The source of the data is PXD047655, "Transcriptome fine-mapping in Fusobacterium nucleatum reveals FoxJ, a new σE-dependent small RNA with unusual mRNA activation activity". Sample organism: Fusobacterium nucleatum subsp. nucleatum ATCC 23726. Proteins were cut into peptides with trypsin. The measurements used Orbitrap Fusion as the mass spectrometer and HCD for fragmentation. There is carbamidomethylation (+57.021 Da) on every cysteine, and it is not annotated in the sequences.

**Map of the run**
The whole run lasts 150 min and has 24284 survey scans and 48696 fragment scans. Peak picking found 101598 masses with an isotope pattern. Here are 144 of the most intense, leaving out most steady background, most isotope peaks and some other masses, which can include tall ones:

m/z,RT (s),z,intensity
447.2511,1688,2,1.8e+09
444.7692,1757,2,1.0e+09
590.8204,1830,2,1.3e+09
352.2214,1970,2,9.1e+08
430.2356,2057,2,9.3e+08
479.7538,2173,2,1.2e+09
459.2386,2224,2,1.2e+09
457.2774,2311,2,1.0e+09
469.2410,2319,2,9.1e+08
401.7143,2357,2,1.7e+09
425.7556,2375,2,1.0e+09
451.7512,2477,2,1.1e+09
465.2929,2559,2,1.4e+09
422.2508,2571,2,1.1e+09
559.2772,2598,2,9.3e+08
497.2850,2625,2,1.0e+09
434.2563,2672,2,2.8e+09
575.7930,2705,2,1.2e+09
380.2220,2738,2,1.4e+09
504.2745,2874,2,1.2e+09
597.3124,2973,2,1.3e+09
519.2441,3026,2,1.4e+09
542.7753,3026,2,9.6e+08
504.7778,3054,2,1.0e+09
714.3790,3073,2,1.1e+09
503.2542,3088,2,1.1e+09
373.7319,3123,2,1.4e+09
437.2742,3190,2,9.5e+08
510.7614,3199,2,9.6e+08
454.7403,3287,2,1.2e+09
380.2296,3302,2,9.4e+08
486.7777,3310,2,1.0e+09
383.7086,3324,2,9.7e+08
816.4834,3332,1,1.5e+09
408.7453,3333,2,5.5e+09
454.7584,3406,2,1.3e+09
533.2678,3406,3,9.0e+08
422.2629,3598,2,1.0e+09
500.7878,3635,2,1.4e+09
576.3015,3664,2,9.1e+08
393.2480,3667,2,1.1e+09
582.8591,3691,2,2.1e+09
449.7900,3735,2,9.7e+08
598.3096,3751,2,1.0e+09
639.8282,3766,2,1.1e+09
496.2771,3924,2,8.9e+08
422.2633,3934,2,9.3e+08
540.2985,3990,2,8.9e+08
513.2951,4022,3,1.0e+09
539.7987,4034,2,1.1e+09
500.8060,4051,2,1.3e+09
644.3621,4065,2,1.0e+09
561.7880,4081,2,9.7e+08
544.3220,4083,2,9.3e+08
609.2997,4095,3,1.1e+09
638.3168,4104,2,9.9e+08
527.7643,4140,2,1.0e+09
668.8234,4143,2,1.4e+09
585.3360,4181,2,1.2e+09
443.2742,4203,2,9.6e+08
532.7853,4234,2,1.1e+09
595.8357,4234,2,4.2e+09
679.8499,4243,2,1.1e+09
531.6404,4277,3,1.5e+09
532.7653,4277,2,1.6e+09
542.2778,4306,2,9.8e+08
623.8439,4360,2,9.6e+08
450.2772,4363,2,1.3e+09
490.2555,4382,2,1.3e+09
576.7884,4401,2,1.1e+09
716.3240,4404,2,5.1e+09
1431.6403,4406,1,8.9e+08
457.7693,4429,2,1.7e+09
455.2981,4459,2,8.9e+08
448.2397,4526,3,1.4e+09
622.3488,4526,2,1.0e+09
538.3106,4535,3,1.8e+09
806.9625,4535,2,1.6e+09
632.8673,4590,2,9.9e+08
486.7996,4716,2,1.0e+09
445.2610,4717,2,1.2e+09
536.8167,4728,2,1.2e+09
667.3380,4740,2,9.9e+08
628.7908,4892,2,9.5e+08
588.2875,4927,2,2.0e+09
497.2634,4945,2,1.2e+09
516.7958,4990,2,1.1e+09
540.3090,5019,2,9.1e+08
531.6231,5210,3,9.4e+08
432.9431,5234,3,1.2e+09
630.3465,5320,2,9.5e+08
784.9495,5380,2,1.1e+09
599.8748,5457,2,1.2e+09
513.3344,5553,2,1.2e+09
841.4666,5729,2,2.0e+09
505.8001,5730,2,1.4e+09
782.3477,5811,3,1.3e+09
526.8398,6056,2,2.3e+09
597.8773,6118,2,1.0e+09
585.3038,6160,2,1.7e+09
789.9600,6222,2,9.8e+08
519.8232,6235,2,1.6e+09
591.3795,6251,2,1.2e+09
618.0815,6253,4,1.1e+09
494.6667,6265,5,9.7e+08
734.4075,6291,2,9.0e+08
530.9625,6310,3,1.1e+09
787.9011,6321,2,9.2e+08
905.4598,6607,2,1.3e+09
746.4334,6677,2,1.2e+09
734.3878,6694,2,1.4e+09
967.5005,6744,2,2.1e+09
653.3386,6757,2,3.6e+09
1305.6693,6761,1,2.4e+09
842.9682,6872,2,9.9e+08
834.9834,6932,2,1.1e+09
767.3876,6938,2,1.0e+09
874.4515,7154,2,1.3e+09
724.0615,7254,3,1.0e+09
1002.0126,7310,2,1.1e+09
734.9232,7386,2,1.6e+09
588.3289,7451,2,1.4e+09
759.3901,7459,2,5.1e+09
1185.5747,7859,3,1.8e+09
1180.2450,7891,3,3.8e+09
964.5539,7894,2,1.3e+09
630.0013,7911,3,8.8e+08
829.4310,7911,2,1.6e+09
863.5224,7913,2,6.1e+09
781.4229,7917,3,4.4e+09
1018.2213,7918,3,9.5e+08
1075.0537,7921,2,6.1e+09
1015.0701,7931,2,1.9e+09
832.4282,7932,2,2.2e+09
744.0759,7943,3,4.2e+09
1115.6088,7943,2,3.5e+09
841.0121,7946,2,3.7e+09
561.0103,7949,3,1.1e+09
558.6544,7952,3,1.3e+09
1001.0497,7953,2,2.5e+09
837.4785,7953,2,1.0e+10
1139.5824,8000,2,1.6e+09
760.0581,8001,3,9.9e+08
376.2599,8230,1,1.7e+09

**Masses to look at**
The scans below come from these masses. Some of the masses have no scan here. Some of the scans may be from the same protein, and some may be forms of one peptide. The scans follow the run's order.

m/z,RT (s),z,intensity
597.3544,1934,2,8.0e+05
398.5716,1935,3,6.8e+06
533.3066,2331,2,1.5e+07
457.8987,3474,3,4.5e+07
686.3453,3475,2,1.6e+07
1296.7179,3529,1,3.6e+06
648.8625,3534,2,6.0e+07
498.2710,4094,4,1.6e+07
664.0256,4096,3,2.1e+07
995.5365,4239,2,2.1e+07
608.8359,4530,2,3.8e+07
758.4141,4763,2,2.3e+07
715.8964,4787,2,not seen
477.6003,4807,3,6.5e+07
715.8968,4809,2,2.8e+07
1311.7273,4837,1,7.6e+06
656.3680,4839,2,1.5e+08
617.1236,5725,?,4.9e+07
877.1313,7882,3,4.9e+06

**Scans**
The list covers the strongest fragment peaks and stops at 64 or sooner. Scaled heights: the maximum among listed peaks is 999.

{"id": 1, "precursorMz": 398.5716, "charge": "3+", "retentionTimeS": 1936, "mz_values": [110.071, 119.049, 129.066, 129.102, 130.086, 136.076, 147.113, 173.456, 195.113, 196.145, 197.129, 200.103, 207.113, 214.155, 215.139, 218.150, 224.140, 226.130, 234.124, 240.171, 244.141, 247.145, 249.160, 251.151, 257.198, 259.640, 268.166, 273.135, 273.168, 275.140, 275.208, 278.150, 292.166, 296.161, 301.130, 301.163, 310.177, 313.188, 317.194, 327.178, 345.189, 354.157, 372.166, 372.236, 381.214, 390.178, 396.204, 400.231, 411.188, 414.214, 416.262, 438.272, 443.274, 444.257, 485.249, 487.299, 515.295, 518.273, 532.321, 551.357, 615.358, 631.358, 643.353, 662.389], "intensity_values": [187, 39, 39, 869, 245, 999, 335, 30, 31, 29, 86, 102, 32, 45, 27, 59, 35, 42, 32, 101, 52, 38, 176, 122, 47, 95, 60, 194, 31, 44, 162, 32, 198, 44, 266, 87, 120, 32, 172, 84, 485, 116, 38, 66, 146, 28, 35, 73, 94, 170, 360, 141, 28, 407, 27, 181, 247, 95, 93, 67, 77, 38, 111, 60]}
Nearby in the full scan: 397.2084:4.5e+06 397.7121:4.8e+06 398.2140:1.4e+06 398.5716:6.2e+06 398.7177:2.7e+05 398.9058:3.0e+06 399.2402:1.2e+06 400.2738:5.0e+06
Possible sequences:
  RSTVAQIYKK	0.99
Source protein: ATP synthase subunit alpha (atpA, Q8RGE0)
Annotation:
  147.11 y1
  275.21 y2
  438.27 y3
  551.36 y4
  244.14 b2
  345.19 b3
  444.26 b4
  515.30 b5
  643.35 b6
  129.10 y1-H2O
  130.09 y1-NH3
  257.20 y2-H2O
  662.39 y5-NH3
  226.13 b2-H2O
  327.18 b3-H2O
  317.19 a3
  416.26 a4
  487.30 a5
  615.36 a6
  200.10 int. AQ
  292.17 int. YK
  313.19 int. AQI
  136.08 imm(Y)

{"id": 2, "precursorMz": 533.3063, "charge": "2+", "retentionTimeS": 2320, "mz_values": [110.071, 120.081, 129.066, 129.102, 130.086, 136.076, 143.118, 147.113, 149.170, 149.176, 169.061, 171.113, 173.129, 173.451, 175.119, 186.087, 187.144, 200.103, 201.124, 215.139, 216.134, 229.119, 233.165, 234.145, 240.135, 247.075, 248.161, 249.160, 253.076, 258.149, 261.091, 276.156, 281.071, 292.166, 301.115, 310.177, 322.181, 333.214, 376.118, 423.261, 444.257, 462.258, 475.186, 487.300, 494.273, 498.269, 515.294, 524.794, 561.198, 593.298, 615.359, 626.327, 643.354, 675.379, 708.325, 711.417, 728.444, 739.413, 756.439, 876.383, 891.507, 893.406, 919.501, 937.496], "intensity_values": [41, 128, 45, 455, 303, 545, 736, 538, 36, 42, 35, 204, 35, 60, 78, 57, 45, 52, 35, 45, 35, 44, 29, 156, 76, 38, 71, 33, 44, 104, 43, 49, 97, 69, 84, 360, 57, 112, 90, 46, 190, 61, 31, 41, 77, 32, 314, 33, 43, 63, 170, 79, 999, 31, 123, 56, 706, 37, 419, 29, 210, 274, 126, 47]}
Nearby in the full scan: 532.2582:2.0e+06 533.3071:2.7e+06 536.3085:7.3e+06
Relative to scan 1, the neutral mass is about 128.09 Da lighter. Recurring here: scan 1's b4, b5, b6 and y1. Shifted by that mass: scan 1's y3 to 310.18 (y2 here), y4 to 423.26 (y3 here).
Possible sequences:
  RSTVAQIYK	0.99
Source protein: ATP synthase subunit alpha (atpA, Q8RGE0)
Annotation:
  147.11 y1
  310.18 y2
  423.26 y3
  444.26 b4
  515.29 b5
  258.15 b5^2
  643.35 b6
  322.18 b6^2
  756.44 b7
  919.50 b8
  129.10 y1-H2O
  130.09 y1-NH3
  292.17 y2-H2O
  498.27 b5-NH3
  626.33 b6-NH3
  739.41 b7-NH3
  487.30 a5
  615.36 a6
  728.44 a7
  891.51 a8
  524.79 precursor-NH3^2
  143.12 int. VA-CO
  171.11 int. VA
  173.13 int. TV-CO
  200.10 int. AQ
  201.12 int. TV
  136.08 imm(Y)

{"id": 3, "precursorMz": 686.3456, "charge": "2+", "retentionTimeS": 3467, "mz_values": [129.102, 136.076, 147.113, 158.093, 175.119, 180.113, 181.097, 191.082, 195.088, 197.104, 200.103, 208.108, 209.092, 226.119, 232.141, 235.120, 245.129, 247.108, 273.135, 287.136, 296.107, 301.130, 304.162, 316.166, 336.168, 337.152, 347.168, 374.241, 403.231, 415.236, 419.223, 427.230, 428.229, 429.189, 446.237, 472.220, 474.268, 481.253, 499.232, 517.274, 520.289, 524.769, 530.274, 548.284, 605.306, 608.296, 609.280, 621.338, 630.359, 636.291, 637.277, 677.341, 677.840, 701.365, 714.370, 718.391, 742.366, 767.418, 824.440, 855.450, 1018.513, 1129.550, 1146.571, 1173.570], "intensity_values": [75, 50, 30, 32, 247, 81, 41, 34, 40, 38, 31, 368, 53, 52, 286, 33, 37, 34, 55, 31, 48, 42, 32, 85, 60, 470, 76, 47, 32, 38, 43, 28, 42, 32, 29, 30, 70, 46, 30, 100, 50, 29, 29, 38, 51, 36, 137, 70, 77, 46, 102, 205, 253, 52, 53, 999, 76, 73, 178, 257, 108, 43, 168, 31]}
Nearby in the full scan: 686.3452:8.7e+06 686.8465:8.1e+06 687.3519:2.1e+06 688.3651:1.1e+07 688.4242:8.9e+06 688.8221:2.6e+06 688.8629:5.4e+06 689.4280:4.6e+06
Possible sequences:
  QPQYHPFAVER	0.99
Source protein: ATP synthase subunit alpha (atpA, Q8RGE0)
Annotation:
  175.12 y1
  304.16 y2
  403.23 y3
  474.27 y4
  621.34 y5
  718.39 y6
  855.45 y7
  428.23 y7^2
  1018.51 y8
  1146.57 y9
  226.12 b2
  158.09 y1-NH3
  287.14 y2-NH3
  701.37 y6-NH3
  419.22 y7-H2O^2
  1129.55 y9-NH3
  208.11 b2-H2O
  209.09 b2-NH3
  336.17 b3-H2O
  337.15 b3-NH3
  499.23 b4-H2O
  636.29 b5-H2O
  637.28 b5-NH3
  677.34 precursor-H2O^2
  235.12 int. HP
  245.13 int. PF
  273.14 int. YH-CO
  301.13 int. YH
  316.17 int. PFA
  415.24 int. PFAV
  429.19 int. QYH
  136.08 imm(Y)
  677.84 precursor-H2O^2 M+1

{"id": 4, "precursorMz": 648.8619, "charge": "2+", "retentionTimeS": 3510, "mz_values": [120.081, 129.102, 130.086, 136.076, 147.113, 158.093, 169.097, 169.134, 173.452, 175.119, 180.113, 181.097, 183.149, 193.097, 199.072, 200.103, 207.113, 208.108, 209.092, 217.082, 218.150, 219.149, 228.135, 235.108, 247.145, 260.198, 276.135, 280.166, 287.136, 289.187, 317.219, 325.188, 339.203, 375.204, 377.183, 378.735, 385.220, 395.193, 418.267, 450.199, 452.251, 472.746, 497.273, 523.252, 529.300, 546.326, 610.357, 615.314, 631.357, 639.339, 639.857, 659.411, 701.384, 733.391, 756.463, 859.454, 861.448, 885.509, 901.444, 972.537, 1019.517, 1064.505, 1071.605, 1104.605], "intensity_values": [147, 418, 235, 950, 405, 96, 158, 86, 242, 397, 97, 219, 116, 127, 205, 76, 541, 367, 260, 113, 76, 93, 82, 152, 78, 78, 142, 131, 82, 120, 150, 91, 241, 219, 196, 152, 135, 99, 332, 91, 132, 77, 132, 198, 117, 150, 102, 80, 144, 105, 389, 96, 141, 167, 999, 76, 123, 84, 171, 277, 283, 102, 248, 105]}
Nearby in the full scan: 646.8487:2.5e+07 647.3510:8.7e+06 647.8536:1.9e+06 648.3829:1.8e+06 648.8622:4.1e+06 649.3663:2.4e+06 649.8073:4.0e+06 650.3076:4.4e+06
Possible sequences:
  QPVSEPLQTGIK	0.99
Source protein: ATP synthase subunit alpha (atpA, Q8RGE0)
Annotation:
  147.11 y1
  260.20 y2
  317.22 y3
  418.27 y4
  546.33 y5
  659.41 y6
  756.46 y7
  378.74 y7^2
  885.51 y8
  972.54 y9
  1071.61 y10
  325.19 b3
  129.10 y1-H2O
  130.09 y1-NH3
  529.30 y5-NH3
  208.11 b2-H2O
  209.09 b2-NH3
  395.19 b4-NH3
  523.25 b5-H2O
  733.39 b7-H2O
  861.45 b8-H2O
  1019.52 b10-H2O
  639.86 precursor-H2O^2
  199.07 int. SE-H2O
  217.08 int. SE
  287.14 int. QTG
  339.20 int. PLQ
  497.27 int. PLQTG
  610.36 int. PLQTGI
Further peaks fit a co-eluting peptide: AYYSAQYYAAK (2+), giving y2 218.15, b2 235.11, y3 289.19, y4 452.25, y5 615.31, y8 901.44, y9 1064.51

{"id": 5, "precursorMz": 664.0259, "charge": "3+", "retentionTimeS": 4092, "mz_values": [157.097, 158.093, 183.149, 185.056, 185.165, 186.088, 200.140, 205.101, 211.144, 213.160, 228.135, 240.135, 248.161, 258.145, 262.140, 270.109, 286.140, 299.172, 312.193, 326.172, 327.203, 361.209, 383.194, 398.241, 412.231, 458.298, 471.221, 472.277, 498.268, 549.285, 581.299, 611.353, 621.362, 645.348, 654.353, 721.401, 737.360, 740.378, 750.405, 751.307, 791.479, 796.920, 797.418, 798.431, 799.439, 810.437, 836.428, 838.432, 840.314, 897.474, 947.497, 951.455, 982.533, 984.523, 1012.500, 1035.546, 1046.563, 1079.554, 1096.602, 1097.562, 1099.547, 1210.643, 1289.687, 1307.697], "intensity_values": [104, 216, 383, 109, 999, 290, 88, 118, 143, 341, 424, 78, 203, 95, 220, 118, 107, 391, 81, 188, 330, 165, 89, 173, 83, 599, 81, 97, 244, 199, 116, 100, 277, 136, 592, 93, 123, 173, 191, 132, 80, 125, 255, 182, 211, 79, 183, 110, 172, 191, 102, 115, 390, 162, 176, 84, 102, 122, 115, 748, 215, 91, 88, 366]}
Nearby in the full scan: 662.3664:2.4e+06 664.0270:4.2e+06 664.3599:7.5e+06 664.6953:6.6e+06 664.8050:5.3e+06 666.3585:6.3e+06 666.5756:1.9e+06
Possible sequences:
  VINALGDPIDGKGEIHVDK	0.99
Source protein: ATP synthase subunit alpha (atpA, Q8RGE0)
Annotation:
  262.14 y2
  361.21 y3
  498.27 y4
  611.35 y5
  797.42 y7
  982.53 y9
  1097.56 y10
  549.29 y10^2
  1210.64 y11
  1307.70 y12
  654.35 y12^2
  740.38 y14^2
  796.92 y15^2
  213.16 b2
  327.20 b3
  398.24 b4
  1079.55 y10-H2O
  1289.69 y12-H2O
  645.35 y12-H2O^2
  185.17 a2
  158.09 int. NA-CO
  183.15 int. PI-CO
  186.09 int. NA
  200.14 int. IN-CO
  211.14 int. PI
  228.14 int. IN
  270.11 int. GDP
  286.14 int. LGD
  299.17 int. INA
  326.17 int. DPI
  383.19 int. LGDP
Further peaks fit a co-eluting peptide: NNSDFEYPITK (2+), giving y2 248.16, y4 458.30, y5 621.36, y6 750.41, y7 897.47, y8 1012.50

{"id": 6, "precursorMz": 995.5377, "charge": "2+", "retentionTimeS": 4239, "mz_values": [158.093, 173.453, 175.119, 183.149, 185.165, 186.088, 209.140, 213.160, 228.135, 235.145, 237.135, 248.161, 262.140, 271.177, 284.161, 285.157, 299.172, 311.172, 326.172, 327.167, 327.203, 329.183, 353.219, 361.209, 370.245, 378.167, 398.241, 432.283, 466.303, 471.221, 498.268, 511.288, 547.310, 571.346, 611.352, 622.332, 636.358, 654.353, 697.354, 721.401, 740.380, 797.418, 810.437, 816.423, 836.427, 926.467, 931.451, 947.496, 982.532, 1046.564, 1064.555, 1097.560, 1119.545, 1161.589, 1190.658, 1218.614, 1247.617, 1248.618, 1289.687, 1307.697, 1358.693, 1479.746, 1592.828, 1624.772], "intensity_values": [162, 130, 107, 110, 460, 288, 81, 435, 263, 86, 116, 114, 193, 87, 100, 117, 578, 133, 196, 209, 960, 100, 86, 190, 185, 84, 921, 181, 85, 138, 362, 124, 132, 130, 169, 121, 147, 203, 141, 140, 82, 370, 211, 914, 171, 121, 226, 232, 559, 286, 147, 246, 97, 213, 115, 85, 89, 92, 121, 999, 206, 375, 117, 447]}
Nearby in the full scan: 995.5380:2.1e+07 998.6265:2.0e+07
The same neutral mass as scan 5, in a different charge state, but 2 min later. Recurring here: scan 5's y3, y4, y5, y7, y9, y10, y12 and y12^2.
Possible sequences:
  VINALGDPIDGKGEIHVDK	0.99
Source protein: ATP synthase subunit alpha (atpA, Q8RGE0)
Annotation:
  262.14 y2
  361.21 y3
  498.27 y4
  611.35 y5
  797.42 y7
  982.53 y9
  1097.56 y10
  1307.70 y12
  654.35 y12^2
  1479.75 y14
  1592.83 y15
  213.16 b2
  327.20 b3
  398.24 b4
  1289.69 y12-H2O
  185.17 a2
  370.25 a4
  158.09 int. NA-CO
  186.09 int. NA
  209.14 int. HV-CO
  228.14 int. IN
  237.14 int. HV
  299.17 int. INA
  326.17 int. DPI
  511.29 int. PIDGK

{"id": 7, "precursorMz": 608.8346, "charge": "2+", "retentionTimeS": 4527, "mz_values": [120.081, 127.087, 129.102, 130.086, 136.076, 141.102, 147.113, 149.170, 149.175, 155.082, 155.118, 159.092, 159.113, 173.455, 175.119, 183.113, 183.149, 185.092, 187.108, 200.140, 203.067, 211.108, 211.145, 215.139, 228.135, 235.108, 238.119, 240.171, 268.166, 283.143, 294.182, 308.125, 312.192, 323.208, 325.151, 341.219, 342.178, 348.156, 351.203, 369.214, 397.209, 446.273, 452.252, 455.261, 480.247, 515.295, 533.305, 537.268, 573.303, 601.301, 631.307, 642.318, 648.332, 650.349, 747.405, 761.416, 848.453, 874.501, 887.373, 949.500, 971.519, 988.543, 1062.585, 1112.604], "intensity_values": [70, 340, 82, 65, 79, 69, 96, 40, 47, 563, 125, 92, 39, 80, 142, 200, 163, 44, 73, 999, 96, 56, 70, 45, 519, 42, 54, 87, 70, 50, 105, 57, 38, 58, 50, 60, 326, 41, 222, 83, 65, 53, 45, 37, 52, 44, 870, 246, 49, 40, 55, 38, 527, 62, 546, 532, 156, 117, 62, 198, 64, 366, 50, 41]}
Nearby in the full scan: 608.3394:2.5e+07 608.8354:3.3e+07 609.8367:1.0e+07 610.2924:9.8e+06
Possible sequences:
  GPITTPIGEGFK	0.99
Source protein: Putative isocitrate dehydrogenase, NAD-dependent (icd, D5RBR5)
Annotation:
  147.11 y1
  294.18 y2
  351.20 y3
  480.25 y4
  537.27 y5
  650.35 y6
  747.41 y7
  848.45 y8
  949.50 y9
  1062.59 y10
  155.08 b2
  268.17 b3
  369.21 b4
  129.10 y1-H2O
  130.09 y1-NH3
  452.25 b5-H2O
  127.09 a2
  240.17 a3
  341.22 a4
  312.19 int. PIT
  397.21 int. PIGE
  601.30 int. PIGEGF
  120.08 imm(F)

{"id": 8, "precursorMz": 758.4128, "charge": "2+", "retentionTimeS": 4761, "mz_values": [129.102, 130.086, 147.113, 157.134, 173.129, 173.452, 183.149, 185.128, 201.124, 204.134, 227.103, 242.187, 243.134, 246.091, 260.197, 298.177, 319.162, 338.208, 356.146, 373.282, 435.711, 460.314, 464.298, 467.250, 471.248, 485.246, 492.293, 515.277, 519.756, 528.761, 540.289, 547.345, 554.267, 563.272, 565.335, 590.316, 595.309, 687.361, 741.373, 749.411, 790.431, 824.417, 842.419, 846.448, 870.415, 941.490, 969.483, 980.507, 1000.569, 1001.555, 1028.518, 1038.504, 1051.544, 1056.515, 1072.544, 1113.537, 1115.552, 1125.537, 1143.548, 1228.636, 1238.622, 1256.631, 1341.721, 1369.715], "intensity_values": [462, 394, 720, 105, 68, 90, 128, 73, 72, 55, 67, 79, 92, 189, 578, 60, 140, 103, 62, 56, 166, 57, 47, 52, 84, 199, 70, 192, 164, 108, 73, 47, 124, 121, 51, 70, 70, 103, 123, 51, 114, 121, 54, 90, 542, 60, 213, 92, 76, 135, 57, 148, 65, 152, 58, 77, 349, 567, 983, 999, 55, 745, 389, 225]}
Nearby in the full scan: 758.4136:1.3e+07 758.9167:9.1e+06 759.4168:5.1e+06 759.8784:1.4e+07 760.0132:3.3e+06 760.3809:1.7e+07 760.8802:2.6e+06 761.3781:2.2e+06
Possible sequences:
  MNIRPEEVSSIIK	0.99
Source protein: ATP synthase subunit alpha (atpA, Q8RGE0)
Annotation:
  147.11 y1
  260.20 y2
  373.28 y3
  460.31 y4
  547.35 y5
  1001.56 y9
  246.09 b2
  515.28 b4
  741.37 b6
  870.42 b7
  435.71 b7^2
  969.48 b8
  485.25 b8^2
  1056.52 b9
  528.76 b9^2
  1143.55 b10
  1256.63 b11
  1369.72 b12
  129.10 y1-H2O
  130.09 y1-NH3
  242.19 y2-H2O
  1038.50 b9-H2O
  519.76 b9-H2O^2
  1125.54 b10-H2O
  563.27 b10-H2O^2
  1238.62 b11-H2O
  842.42 a7
  941.49 a8
  1028.52 a9
  1115.55 a10
  1228.64 a11
  1341.72 a12
  749.41 precursor-H2O^2
  173.13 int. SI-CO
  201.12 int. SI
  227.10 int. PE
  356.15 int. PEE

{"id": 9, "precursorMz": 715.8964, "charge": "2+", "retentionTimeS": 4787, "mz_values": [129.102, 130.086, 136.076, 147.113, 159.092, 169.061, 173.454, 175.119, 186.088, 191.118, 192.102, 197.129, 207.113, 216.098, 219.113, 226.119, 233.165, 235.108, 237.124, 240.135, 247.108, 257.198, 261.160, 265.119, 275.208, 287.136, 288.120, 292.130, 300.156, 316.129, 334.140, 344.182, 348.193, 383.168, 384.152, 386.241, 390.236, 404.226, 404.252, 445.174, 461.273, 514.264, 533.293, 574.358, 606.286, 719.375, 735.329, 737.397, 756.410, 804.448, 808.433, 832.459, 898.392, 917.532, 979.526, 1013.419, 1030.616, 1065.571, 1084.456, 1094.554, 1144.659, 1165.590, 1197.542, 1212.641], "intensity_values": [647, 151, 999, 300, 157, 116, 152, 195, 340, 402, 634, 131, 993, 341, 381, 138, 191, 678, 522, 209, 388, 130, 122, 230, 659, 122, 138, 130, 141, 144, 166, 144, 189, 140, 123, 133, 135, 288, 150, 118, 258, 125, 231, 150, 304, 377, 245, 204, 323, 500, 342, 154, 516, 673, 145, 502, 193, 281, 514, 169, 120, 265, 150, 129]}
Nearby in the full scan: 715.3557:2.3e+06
Possible sequences:
  ANTNILTEIADKK	0.99
Source protein: ATP synthase subunit alpha (atpA, Q8RGE0)
Annotation:
  147.11 y1
  275.21 y2
  390.24 y3
  461.27 y4
  574.36 y5
  804.45 y7
  917.53 y8
  1030.62 y9
  1144.66 y10
  186.09 b2
  287.14 b3
  514.26 b5
  129.10 y1-H2O
  130.09 y1-NH3
  257.20 y2-H2O
  169.06 b2-NH3
  383.17 b4-H2O
  384.15 b4-NH3
  300.16 int. IAD
  344.18 int. LTE
Further peaks fit a co-eluting peptide: YTADFLWEEKK (2+), giving b2 265.12, y3 404.25, y4 533.29, y5 719.38, y6 832.46, y7 979.53, y8 1094.55, y9 1165.59

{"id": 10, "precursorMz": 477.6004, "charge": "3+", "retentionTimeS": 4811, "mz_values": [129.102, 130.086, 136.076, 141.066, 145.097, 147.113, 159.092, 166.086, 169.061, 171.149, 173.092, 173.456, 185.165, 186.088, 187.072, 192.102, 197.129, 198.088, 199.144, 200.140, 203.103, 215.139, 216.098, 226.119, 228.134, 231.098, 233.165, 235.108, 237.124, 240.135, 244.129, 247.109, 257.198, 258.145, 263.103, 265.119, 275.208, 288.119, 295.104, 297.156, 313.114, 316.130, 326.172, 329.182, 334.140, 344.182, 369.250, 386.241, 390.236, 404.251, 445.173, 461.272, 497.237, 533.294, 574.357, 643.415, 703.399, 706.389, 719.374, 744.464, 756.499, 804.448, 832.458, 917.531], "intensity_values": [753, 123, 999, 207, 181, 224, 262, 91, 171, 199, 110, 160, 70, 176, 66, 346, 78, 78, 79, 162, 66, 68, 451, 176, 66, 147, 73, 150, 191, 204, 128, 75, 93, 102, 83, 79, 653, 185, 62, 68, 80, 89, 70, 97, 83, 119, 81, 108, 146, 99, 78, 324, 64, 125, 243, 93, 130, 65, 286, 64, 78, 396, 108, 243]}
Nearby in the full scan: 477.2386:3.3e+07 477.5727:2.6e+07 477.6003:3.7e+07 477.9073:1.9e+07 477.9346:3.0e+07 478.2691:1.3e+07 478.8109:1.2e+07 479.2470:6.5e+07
Same neutral mass as scan 9, in a different charge state and at about the same time. Recurring here: that scan's b2, y1, y2, y3, y4, y5, y7 and y8.
Possible sequences:
  ANTNILTEIADKK	0.99
Source protein: ATP synthase subunit alpha (atpA, Q8RGE0)
Annotation:
  147.11 y1
  275.21 y2
  390.24 y3
  461.27 y4
  574.36 y5
  703.40 y6
  804.45 y7
  917.53 y8
  186.09 b2
  129.10 y1-H2O
  130.09 y1-NH3
  257.20 y2-H2O
  169.06 b2-NH3
  497.24 b5-NH3
  326.17 int. LTE-H2O
  329.18 int. TNI
  344.18 int. LTE
Further peaks fit a co-eluting peptide: YTADFLWEEKK (3+), giving b2 265.12, y3 404.25, y4 533.29, y5 719.37, y6 832.46

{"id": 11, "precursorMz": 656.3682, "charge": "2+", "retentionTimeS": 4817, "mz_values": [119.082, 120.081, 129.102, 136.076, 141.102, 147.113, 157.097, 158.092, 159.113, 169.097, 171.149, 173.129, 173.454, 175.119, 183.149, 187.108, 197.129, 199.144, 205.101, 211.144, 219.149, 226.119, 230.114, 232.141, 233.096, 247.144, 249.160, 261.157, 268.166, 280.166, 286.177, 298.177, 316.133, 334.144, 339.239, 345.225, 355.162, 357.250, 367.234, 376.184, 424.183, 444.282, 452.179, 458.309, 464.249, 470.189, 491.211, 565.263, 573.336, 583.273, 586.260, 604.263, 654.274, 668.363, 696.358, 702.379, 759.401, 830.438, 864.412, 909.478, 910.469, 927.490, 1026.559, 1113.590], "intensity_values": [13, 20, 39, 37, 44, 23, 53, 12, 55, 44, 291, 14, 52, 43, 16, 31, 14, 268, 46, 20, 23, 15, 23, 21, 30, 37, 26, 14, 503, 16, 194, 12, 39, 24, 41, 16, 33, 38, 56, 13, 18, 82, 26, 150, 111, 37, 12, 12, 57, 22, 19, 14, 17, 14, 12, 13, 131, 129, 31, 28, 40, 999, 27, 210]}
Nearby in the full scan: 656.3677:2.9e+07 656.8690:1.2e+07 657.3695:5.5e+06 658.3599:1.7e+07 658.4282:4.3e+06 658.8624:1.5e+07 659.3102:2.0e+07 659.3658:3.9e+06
Possible sequences:
  VVSVPAGEDLLGR	0.99
Source protein: ATP synthase subunit alpha (atpA, Q8RGE0)
Annotation:
  175.12 y1
  232.14 y2
  345.23 y3
  458.31 y4
  573.34 y5
  702.38 y6
  759.40 y7
  830.44 y8
  927.49 y9
  464.25 y9^2
  1026.56 y10
  1113.59 y11
  199.14 b2
  286.18 b3
  158.09 y1-NH3
  909.48 y9-H2O
  910.47 y9-NH3
  268.17 b3-H2O
  367.23 b4-H2O
  171.15 a2
  141.10 int. PA-CO
  159.11 int. VS-CO
  169.10 int. PA
  187.11 int. VS
  197.13 int. VP
  226.12 int. PAG
  355.16 int. PAGE
  470.19 int. PAGED
  583.27 int. PAGEDL

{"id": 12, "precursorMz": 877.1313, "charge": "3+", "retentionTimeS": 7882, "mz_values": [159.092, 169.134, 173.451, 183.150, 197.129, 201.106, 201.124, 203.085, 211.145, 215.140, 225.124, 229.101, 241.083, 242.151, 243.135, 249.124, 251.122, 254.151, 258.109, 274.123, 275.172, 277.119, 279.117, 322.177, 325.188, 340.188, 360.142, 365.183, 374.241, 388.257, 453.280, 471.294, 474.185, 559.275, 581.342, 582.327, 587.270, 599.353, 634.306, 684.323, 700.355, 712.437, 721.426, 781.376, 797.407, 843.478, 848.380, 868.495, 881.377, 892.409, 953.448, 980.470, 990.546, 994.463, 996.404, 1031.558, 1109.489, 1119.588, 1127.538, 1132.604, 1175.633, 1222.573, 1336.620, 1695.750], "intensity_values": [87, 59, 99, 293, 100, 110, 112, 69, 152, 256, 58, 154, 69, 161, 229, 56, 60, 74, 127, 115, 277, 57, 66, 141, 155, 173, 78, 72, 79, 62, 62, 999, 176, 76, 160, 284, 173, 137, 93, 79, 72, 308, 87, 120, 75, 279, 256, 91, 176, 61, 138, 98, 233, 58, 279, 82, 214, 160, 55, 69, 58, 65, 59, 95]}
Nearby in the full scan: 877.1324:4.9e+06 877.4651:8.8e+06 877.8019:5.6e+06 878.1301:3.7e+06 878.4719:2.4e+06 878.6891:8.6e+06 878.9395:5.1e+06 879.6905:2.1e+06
Possible sequences:
  VKLELAQYTELLTFAQFGSDLDK	0.60
Source protein: ATP synthase subunit alpha (atpA, Q8RGE0), if the peptide is right
Annotation:
  634.31 y6
  781.38 y7
  980.47 y9
  1127.54 y10
  1175.63 b10
  559.28 y5-H2O
  892.41 y8-NH3
  211.15 b2-NH3

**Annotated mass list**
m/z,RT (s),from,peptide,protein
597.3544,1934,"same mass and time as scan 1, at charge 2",RSTVAQIYKK,atpA
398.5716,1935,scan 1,RSTVAQIYKK,atpA
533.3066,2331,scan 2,RSTVAQIYK,atpA
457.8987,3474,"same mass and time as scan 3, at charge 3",QPQYHPFAVER,atpA
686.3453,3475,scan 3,QPQYHPFAVER,atpA
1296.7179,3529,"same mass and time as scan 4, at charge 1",QPVSEPLQTGIK,atpA
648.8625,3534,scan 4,QPVSEPLQTGIK,atpA
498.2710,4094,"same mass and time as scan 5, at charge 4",VINALGDPIDGKGEIHVDK,atpA
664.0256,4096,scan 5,VINALGDPIDGKGEIHVDK,atpA
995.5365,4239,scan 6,VINALGDPIDGKGEIHVDK,atpA
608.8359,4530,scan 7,GPITTPIGEGFK,icd
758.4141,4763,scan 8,MNIRPEEVSSIIK,atpA
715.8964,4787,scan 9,ANTNILTEIADKK,atpA
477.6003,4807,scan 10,ANTNILTEIADKK,atpA
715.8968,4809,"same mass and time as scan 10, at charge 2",ANTNILTEIADKK,atpA
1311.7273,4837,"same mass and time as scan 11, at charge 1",VVSVPAGEDLLGR,atpA
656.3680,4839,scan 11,VVSVPAGEDLLGR,atpA
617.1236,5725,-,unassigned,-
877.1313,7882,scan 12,VKLELAQYTELLTFAQFGSDLDK (uncertain),"atpA, if the peptide is right"

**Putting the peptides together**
- Scans 1, 2, 3, 4, 5, 6, 8, 9, 10 and 11: 8 peptides of ATP synthase subunit alpha (atpA, Q8RGE0). These scans cover residues 1-13, 94-125, 140-151, 202-211, 422-432 and 466-478 of its 500 residues. Scan 12 may belong here too.